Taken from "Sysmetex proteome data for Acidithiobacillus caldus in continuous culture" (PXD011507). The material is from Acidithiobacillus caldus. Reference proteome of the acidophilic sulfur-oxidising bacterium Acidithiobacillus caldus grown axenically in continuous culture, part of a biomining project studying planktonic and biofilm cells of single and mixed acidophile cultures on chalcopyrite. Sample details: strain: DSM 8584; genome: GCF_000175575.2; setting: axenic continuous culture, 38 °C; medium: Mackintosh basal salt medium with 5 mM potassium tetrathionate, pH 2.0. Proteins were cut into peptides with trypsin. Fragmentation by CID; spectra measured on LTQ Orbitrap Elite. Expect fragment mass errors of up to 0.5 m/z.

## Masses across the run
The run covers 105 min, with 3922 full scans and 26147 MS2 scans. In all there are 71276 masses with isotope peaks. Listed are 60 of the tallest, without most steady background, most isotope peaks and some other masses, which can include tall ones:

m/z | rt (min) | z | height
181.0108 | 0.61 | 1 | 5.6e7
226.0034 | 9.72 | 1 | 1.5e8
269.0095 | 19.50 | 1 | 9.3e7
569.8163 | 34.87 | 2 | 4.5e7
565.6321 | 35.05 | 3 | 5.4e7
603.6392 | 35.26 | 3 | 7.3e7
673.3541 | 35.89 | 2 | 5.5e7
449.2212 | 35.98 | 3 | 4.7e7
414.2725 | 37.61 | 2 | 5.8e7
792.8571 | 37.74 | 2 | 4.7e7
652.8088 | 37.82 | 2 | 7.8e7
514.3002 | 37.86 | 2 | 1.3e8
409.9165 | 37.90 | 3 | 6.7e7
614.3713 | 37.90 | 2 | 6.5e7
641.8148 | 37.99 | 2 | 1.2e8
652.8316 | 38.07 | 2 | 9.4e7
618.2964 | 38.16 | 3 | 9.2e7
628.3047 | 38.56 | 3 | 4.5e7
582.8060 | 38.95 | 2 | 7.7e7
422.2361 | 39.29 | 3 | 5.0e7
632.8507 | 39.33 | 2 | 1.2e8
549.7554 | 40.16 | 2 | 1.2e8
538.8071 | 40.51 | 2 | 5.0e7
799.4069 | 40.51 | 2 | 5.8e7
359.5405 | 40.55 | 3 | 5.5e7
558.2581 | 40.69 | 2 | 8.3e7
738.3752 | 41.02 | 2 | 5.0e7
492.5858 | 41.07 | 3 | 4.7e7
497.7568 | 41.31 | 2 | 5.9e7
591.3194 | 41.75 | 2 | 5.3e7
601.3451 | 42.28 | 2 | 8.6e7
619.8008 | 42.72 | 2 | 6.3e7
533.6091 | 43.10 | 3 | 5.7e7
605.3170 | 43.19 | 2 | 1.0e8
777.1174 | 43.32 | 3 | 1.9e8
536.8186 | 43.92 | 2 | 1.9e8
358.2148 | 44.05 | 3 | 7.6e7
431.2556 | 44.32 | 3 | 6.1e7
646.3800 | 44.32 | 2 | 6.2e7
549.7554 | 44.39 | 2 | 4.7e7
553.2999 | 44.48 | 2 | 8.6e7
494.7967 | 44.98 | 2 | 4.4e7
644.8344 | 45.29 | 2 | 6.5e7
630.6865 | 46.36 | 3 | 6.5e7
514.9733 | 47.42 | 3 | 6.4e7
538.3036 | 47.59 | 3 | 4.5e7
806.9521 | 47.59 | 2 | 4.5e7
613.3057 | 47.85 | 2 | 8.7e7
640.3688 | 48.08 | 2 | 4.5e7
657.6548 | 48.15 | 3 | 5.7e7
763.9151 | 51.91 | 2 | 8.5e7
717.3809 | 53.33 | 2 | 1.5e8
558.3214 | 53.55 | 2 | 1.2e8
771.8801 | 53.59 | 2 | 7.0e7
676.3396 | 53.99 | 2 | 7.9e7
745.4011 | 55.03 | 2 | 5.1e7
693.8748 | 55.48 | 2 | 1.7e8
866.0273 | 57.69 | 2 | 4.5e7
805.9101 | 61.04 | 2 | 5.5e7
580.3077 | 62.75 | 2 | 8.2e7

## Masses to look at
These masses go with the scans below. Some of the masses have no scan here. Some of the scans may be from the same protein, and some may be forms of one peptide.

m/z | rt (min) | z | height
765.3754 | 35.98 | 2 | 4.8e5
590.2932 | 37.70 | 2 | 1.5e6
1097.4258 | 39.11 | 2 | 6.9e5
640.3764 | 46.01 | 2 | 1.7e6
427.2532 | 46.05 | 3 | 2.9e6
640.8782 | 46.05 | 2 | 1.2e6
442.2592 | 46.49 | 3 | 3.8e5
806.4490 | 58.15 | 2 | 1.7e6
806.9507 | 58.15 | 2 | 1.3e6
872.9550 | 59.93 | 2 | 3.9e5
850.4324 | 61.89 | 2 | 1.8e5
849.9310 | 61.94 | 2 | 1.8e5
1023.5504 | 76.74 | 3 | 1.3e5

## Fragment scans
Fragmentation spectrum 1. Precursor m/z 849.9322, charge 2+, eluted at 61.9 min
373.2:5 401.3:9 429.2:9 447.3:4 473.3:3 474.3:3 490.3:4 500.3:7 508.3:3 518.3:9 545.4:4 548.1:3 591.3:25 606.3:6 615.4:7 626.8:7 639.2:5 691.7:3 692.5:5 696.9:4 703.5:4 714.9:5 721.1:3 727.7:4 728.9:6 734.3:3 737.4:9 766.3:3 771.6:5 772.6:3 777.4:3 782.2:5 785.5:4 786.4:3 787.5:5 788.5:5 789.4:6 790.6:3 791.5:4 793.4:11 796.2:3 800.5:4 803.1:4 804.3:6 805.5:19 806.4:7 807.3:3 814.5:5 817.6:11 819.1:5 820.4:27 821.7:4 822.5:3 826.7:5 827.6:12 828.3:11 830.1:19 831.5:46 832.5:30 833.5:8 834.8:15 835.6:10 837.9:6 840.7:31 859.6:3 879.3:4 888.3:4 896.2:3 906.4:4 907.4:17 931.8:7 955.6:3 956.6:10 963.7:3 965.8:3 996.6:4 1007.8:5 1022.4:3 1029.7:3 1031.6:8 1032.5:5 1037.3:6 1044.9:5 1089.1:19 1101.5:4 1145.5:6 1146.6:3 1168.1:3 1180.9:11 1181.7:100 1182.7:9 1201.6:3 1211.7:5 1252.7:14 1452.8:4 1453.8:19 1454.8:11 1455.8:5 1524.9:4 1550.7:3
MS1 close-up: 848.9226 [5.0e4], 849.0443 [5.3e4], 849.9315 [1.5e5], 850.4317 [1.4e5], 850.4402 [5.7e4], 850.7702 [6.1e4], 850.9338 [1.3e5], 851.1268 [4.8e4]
Best hit: ELGFAPQYTFAEGIR
ID confidence: almost certain
Source protein: dTDP-glucose 4,6-dehydratase (BAE27_07935, A0A1E7YMR1)
Fragment ions: 1181.7 = y10, 840.7 = precursor-H2O 2+, 591.3 = y10 2+, 1252.7 = y11, 793.4 = y7, 956.6 = y8, 518.3 = b5, 429.2 = b4-H2O, 1182.7 = y10 M+1, 500.3 = b5-H2O, 615.4 = b6, 692.5 = y6, 490.3 = a5, 545.4 = y5, 785.5 = y14 2+, 447.3 = b4, 1524.9 = b14, 906.4 = b8, 474.3 = y4

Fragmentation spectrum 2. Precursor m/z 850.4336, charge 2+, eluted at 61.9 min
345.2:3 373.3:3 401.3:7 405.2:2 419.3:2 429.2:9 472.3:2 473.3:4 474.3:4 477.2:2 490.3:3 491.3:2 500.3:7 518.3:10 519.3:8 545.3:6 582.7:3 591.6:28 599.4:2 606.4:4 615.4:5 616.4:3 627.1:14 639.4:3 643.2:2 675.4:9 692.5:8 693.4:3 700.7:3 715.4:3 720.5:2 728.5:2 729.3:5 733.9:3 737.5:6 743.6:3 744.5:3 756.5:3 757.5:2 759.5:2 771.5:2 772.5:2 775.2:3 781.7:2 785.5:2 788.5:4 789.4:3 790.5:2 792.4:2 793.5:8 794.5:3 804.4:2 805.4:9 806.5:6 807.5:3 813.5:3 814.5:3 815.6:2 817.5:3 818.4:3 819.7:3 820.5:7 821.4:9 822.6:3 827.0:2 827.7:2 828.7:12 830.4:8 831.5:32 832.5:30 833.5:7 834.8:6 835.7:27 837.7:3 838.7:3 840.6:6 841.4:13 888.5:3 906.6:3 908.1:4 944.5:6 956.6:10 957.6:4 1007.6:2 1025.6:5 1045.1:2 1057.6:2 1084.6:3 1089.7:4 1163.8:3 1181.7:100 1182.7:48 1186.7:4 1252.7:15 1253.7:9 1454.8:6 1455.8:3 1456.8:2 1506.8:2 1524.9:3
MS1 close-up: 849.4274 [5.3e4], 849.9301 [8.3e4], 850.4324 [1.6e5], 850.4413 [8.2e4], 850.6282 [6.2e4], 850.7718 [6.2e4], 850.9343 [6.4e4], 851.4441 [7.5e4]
Best hit: ELGFAPQYTFAEGIR isolated at M+1
ID confidence: almost certain
Source protein: dTDP-glucose 4,6-dehydratase (BAE27_07935, A0A1E7YMR1)
Fragment ions: 1181.7 = y10, 1182.7 = y10 M+1, 591.6 = y10 2+, 1252.7 = y11, 627.1 = y11 2+, 518.3 = b5, 956.6 = y8, 675.4 = y6-NH3, 1253.7 = y11 M+1, 429.2 = b4-H2O, 793.5 = y7, 692.5 = y6, 500.3 = b5-H2O, 545.3 = y5, 615.4 = b6, 474.3 = y4, 957.6 = y8 M+1, 1524.9 = b14, 490.3 = a5, 345.2 = y3, 794.5 = y7 M+1, 1084.6 = y9, 888.5 = b8-H2O, 693.4 = y6 M+1, 743.6 = b7, 1163.8 = y10-H2O, 906.6 = b8, 616.4 = b6 M+1, 1007.6 = b9, 1506.8 = b14-H2O, 419.3 = a4

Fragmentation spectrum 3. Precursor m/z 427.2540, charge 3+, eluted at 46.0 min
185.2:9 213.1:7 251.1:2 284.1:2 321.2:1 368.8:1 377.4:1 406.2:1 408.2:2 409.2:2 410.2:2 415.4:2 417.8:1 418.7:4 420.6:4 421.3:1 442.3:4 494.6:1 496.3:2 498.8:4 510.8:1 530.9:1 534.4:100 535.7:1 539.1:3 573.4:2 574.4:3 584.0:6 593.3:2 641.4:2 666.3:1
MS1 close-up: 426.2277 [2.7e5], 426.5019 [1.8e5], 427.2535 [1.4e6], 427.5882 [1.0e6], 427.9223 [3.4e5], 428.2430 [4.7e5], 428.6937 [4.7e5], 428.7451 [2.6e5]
Best hit: LVALIEPHYPK
ID confidence: almost certain
Source protein: Transposase (BAE27_11805, A0A1E7YKK0)
Fragment ions: 534.4 = y9 2+, 185.2 = a2, 213.1 = b2, 584.0 = y10 2+, 498.8 = y8 2+, 442.3 = y7 2+, 641.4 = y5

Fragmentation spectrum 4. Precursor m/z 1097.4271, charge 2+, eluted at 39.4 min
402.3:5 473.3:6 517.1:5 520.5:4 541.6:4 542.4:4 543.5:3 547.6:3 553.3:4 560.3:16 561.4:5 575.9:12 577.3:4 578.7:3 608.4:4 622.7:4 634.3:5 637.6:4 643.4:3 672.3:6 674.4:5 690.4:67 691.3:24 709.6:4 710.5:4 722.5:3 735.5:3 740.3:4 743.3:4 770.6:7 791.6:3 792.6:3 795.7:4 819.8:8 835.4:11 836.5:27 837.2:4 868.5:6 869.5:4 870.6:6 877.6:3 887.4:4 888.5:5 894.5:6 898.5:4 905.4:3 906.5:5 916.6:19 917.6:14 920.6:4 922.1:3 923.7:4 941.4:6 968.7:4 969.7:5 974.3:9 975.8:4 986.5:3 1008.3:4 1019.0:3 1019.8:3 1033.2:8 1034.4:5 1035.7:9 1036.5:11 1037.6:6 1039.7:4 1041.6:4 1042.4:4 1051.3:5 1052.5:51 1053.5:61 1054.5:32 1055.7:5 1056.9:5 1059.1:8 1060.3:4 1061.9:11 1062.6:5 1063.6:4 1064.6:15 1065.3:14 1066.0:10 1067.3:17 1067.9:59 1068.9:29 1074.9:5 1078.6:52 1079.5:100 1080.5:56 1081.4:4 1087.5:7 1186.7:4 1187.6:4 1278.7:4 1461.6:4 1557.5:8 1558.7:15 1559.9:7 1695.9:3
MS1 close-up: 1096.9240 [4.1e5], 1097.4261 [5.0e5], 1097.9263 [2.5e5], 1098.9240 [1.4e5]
Best hit: not identified

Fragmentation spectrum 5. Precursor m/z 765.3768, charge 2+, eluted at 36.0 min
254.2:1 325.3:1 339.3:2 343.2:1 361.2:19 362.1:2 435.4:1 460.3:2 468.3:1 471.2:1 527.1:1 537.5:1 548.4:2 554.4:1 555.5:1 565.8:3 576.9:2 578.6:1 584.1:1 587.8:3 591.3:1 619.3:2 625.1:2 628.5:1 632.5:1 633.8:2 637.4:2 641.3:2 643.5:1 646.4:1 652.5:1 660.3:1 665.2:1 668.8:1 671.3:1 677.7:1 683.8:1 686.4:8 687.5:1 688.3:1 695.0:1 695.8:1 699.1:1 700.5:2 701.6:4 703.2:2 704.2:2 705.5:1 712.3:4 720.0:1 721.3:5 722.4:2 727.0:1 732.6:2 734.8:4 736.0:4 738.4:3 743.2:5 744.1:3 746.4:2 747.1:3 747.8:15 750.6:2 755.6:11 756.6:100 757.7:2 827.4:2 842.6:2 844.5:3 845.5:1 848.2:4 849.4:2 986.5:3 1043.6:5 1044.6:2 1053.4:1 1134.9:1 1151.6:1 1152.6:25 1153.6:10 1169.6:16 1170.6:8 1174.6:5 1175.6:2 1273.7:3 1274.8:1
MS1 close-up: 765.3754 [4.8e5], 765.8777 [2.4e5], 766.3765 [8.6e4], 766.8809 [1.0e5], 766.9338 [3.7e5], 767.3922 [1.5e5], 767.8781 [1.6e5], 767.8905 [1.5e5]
Best hit: QQVMGGSRPEVPSSA
ID confidence: almost certain
Source protein: Phospholipase (BAE27_09095, A0A1E7YMC2)
Fragment ions: 756.6 = precursor-H2O 2+, 1152.6 = b11-NH3, 361.2 = y4, 1169.6 = b11, 1153.6 = b11-NH3 M+1, 686.4 = y7, 1170.6 = b11 M+1, 1043.6 = y11, 1174.6 = y12, 701.6 = y14 2+, 844.5 = b8, 986.5 = y10, 587.8 = y12 2+, 1273.7 = y13, 827.4 = b8-NH3, 460.3 = y5, 1044.6 = y11 M+1, 1175.6 = y12 M+1, 339.3 = b3-NH3, 362.1 = y4 M+1, 1274.8 = y13 M+1, 687.5 = y7 M+1, 845.5 = b8 M+1

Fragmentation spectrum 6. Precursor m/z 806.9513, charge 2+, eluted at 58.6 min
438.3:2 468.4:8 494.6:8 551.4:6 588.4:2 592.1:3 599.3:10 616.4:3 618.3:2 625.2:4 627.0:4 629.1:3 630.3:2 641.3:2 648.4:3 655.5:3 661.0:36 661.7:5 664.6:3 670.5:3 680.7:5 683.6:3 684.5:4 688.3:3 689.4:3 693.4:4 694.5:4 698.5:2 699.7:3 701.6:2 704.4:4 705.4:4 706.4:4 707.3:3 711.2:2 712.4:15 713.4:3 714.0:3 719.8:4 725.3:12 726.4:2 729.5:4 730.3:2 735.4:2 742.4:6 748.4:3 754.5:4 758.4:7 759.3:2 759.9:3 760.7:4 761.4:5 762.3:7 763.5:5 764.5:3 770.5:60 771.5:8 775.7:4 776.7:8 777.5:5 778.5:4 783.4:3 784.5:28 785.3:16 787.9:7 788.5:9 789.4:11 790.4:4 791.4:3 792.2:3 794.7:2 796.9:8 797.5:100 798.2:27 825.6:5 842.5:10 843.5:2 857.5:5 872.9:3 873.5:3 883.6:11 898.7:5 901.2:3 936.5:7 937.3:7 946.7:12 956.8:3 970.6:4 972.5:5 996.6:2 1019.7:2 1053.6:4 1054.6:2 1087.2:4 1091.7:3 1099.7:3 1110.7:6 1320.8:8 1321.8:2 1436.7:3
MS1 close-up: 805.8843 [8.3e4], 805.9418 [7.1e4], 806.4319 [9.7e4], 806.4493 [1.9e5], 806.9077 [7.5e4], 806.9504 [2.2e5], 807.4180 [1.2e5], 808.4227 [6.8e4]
Best hit: QYPLGGLIPAEQVAR isolated at M+1
ID confidence: almost certain
Source protein: SDR family oxidoreductase (BAE27_08865, A0A1E7YM01)
Fragment ions: 797.5 = precursor-H2O 2+, 770.5 = y7, 661.0 = y13 2+, 712.4 = b7-NH3, 883.6 = y8, 842.5 = b8, 599.3 = b6-NH3, 1320.8 = y13, 771.5 = y7 M+1, 1110.7 = y11, 825.6 = b8-NH3, 1053.6 = y10, 729.5 = b7, 713.4 = b7-NH3 M+1, 616.4 = b6, 843.5 = b8 M+1, 996.6 = y9, 1054.6 = y10 M+1, 1321.8 = y13 M+1, 588.4 = a6

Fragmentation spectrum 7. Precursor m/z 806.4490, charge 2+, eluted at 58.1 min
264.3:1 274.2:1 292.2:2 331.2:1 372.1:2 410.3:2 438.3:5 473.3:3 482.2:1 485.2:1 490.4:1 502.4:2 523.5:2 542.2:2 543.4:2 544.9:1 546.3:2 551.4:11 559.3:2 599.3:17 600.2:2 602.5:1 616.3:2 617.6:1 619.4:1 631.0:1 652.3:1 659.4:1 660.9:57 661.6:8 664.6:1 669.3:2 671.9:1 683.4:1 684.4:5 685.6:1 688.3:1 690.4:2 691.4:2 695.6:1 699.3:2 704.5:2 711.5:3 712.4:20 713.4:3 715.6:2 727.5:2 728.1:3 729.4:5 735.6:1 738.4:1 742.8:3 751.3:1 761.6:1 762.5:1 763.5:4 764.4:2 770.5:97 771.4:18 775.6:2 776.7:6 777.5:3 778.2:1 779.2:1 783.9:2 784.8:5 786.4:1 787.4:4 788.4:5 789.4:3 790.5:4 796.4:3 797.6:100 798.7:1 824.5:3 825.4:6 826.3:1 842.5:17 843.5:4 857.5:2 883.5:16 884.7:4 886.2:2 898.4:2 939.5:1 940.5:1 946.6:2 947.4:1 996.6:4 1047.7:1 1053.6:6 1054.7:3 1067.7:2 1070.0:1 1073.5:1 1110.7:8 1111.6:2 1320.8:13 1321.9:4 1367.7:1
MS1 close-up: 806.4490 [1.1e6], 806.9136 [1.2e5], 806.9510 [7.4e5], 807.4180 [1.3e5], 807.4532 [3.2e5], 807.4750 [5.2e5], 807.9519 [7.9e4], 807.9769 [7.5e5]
Best hit: QYPLGGLIPAEQVAR
ID confidence: almost certain
Source protein: SDR family oxidoreductase (BAE27_08865, A0A1E7YM01)
Fragment ions: 797.6 = precursor-H2O 2+, 770.5 = y7, 660.9 = y13 2+, 712.4 = b7-NH3, 771.4 = y7 M+1, 599.3 = b6-NH3, 842.5 = b8, 883.5 = y8, 1320.8 = y13, 1110.7 = y11, 1053.6 = y10, 825.4 = b8-NH3, 729.4 = b7, 1321.9 = y13 M+1, 884.7 = y8 M+1, 843.5 = b8 M+1, 996.6 = y9, 713.4 = b7-NH3 M+1, 473.3 = y4, 824.5 = b8-H2O, 711.5 = b7-H2O, 1054.7 = y10 M+1, 372.1 = b3-NH3, 542.2 = b5-NH3, 502.4 = b4, 600.2 = b6-NH3 M+1, 826.3 = b8-NH3 M+1

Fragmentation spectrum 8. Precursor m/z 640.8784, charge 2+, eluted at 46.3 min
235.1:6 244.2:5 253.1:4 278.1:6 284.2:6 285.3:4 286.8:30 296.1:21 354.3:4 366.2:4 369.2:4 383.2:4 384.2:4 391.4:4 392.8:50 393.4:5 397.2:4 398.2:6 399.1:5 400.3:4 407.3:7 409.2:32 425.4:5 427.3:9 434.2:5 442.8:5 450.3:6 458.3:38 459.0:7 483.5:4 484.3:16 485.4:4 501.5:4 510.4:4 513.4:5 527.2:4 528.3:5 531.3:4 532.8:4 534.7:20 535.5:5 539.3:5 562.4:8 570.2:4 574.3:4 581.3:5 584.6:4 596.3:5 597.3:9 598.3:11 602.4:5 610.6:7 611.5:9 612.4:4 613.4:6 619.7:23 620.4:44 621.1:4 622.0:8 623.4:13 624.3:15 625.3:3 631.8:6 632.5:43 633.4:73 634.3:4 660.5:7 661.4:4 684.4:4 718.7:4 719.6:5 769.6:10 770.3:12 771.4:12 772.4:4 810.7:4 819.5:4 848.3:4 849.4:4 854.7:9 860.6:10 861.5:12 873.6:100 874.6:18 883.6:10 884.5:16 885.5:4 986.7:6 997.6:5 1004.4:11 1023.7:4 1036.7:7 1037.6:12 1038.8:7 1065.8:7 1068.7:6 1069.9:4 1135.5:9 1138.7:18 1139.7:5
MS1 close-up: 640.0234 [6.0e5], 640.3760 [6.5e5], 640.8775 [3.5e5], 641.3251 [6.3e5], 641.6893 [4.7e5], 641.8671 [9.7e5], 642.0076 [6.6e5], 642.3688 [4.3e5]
Best hit: LVALIEPHYPK isolated at M+1
ID confidence: highly likely
Source protein: Transposase (BAE27_11805, A0A1E7YKK0)
Fragment ions: 873.6 = b8, 534.7 = y9 2+, 874.6 = b8 M+1, 624.3 = y5-NH3, 623.4 = y5-H2O, 770.3 = y6, 883.6 = y7, 407.3 = y3, 1036.7 = b9, 284.2 = b3, 244.2 = y2, 397.2 = b4, 369.2 = a4, 510.4 = b5, 625.3 = y5-NH3 M+1

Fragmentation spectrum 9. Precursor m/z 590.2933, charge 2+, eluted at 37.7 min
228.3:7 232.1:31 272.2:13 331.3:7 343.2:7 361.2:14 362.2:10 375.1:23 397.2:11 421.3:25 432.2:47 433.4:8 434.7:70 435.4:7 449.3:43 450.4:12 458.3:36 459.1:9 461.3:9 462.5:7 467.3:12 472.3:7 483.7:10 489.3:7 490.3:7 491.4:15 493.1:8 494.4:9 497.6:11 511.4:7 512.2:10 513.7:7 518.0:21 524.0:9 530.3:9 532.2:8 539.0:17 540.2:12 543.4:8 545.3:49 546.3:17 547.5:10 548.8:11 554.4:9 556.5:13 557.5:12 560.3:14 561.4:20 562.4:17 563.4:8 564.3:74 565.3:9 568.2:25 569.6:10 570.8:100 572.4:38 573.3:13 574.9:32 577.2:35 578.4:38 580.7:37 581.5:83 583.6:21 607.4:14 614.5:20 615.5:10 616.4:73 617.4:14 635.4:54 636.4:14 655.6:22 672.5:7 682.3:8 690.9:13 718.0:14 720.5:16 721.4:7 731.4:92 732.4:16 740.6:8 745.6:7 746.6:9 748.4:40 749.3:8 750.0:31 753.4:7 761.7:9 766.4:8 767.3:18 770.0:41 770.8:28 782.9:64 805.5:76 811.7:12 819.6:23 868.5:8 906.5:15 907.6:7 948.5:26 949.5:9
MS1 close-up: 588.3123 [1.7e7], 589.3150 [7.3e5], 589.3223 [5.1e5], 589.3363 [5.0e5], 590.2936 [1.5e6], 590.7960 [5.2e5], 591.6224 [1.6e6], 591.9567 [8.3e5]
Best hit: [-17.0265]-QSLHDALAEGR
ID confidence: almost certain
Source protein: Diguanylate cyclase (BAE27_12100, A0A1E7YKC0)
Fragment ions: 731.4 = y7, 581.5 = precursor-H2O 2+, 564.3 = b5, 616.4 = y6, 434.7 = y8 2+, 635.4 = b6, 545.3 = y5, 432.2 = y4, 449.3 = b4, 748.4 = b7, 232.1 = y2, 948.5 = b9, 421.3 = a4, 732.4 = y7 M+1, 491.4 = y9 2+, 361.2 = y3, 636.4 = b6 M+1, 617.4 = y6 M+1, 450.4 = b4 M+1, 565.3 = b5 M+1, 949.5 = b9 M+1, 868.5 = y8, 749.3 = b7 M+1, 433.4 = y4 M+1, 343.2 = y3-H2O

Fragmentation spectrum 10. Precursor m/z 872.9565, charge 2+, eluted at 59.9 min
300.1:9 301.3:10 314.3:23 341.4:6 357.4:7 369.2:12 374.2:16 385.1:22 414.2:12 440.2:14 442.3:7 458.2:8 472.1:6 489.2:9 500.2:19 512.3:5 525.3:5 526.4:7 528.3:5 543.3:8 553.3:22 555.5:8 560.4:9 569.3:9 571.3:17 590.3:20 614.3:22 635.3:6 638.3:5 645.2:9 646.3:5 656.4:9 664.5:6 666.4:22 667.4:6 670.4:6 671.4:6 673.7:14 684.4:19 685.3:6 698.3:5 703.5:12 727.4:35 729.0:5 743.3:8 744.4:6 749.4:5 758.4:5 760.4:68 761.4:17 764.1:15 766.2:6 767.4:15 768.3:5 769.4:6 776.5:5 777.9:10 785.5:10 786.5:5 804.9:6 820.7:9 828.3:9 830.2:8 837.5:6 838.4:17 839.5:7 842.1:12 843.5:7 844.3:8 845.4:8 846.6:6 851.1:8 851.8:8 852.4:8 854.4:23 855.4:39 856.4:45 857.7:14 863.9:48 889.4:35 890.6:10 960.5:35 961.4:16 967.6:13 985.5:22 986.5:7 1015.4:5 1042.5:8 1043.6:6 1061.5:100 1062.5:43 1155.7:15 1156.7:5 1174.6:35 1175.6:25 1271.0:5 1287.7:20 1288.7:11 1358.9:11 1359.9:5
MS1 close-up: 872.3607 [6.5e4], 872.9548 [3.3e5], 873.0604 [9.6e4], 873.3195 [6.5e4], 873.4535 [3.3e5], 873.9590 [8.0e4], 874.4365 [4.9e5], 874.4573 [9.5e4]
Best hit: ESGLALITAEGLDDAAAK
ID confidence: almost certain
Source protein: Succinate--CoA ligase [ADP-forming] subunit beta (sucC, A0A1E7YJI8)
Fragment ions: 1061.5 = y11, 760.4 = y8, 863.9 = precursor-H2O 2+, 856.4 = b9, 1062.5 = y11 M+1, 727.4 = y15-H2O 2+, 1174.6 = y12, 889.4 = y9, 960.5 = y10, 1175.6 = y12 M+1, 985.5 = b10, 553.3 = b6-H2O, 666.4 = b7-H2O, 1287.7 = y13, 590.3 = y6, 684.4 = b7, 571.3 = b6, 761.4 = y8 M+1, 838.4 = b9-H2O, 961.4 = y10 M+1, 1155.7 = b12, 767.4 = b8-H2O, 440.2 = b5-H2O, 369.2 = b4-H2O, 703.5 = y7, 1288.7 = y13 M+1, 890.6 = y9 M+1, 785.5 = b8, 656.4 = a7, 458.2 = b5, 1042.5 = b11, 743.3 = y8-NH3, 543.3 = a6, 986.5 = b10 M+1, 839.5 = b9-H2O M+1, 786.5 = b8 M+1, 768.3 = b8-H2O M+1

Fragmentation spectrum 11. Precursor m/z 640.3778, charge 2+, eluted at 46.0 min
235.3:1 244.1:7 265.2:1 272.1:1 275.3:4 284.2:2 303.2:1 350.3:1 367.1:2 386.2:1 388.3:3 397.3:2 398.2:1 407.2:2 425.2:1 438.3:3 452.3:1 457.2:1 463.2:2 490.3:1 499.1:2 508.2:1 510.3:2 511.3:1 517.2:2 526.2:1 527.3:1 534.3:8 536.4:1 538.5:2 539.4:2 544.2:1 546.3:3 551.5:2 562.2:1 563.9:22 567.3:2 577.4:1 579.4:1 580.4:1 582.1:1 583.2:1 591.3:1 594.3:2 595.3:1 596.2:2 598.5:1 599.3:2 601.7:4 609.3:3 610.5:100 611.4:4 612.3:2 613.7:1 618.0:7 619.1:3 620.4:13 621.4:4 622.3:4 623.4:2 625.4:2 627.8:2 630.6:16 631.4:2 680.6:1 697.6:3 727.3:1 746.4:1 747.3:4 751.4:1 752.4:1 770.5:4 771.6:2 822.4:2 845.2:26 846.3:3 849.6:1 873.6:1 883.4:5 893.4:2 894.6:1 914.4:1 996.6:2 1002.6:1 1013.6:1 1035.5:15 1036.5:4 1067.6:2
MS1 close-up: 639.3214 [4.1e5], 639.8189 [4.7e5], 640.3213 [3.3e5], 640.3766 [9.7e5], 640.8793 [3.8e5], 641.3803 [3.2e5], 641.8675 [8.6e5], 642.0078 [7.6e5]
Best hit: LVALIEPHYPK
ID confidence: highly likely
Source protein: Transposase (BAE27_11805, A0A1E7YKK0)
Fragment ions: 534.3 = y9 2+, 244.1 = y2, 883.4 = y7, 770.5 = y6, 1067.6 = y9, 771.6 = y6 M+1

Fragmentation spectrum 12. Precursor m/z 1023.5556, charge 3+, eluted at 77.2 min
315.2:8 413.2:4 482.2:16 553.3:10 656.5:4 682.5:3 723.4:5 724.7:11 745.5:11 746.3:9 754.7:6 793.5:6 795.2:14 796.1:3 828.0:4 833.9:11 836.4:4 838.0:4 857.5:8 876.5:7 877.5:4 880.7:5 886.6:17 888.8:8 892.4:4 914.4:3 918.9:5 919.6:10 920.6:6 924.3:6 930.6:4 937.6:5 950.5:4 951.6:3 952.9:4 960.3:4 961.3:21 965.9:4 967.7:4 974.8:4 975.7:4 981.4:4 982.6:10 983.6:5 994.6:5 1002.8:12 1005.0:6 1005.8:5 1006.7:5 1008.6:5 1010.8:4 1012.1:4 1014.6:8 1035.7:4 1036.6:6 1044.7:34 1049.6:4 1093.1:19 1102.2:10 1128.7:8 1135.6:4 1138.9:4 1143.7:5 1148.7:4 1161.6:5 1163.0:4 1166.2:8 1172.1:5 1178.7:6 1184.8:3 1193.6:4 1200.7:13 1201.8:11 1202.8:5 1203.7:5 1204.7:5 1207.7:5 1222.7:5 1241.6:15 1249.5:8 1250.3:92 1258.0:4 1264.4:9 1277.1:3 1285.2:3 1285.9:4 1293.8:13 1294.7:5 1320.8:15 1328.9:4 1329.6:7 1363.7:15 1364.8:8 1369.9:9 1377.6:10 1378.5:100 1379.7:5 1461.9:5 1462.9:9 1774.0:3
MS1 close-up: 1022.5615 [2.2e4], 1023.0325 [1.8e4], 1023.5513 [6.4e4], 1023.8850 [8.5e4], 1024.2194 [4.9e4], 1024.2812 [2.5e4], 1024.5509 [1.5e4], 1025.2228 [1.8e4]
Best hit: SNILGTHSLLRAAKTVWLDDPQGSVPHR
ID confidence: about even
Source protein: dTDP-glucose 4,6-dehydratase (BAE27_07935, A0A1E7YMR1), if the peptide is right
Fragment ions: 795.2 = y14-H2O 2+ or y14-NH3 2+, 1377.6 = y25 2+, 1462.9 = b14, 315.2 = b3, 1036.6 = b10, 723.4 = b7

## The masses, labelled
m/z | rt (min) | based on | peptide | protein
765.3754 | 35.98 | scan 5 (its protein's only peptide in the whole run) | QQVMGGSRPEVPSSA | Phospholipase (A0A1E7YMC2) (rests on one peptide)
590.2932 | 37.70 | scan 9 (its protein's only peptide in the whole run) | [-17.0265]-QSLHDALAEGR | Diguanylate cyclase (A0A1E7YKC0) (rests on one peptide)
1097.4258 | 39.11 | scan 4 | unknown | -
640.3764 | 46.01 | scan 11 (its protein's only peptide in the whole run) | LVALIEPHYPK | Transposase (A0A1E7YKK0) (rests on one peptide)
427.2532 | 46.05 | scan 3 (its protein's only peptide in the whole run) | LVALIEPHYPK | Transposase (A0A1E7YKK0) (rests on one peptide)
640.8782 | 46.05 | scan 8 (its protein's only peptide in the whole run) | LVALIEPHYPK isolated at M+1 | Transposase (A0A1E7YKK0) (rests on one peptide)
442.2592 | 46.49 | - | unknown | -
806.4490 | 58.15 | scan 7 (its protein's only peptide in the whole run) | QYPLGGLIPAEQVAR | SDR family oxidoreductase (A0A1E7YM01) (rests on one peptide)
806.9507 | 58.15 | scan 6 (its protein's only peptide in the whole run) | QYPLGGLIPAEQVAR isolated at M+1 | SDR family oxidoreductase (A0A1E7YM01) (rests on one peptide)
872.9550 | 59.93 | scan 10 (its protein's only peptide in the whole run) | ESGLALITAEGLDDAAAK | sucC (rests on one peptide)
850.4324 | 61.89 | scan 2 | ELGFAPQYTFAEGIR isolated at M+1 | dTDP-glucose 4,6-dehydratase (A0A1E7YMR1)
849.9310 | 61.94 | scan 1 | ELGFAPQYTFAEGIR | dTDP-glucose 4,6-dehydratase (A0A1E7YMR1)
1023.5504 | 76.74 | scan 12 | SNILGTHSLLRAAKTVWLDDPQGSVPHR (only a guess) | dTDP-glucose 4,6-dehydratase (A0A1E7YMR1), if the peptide is right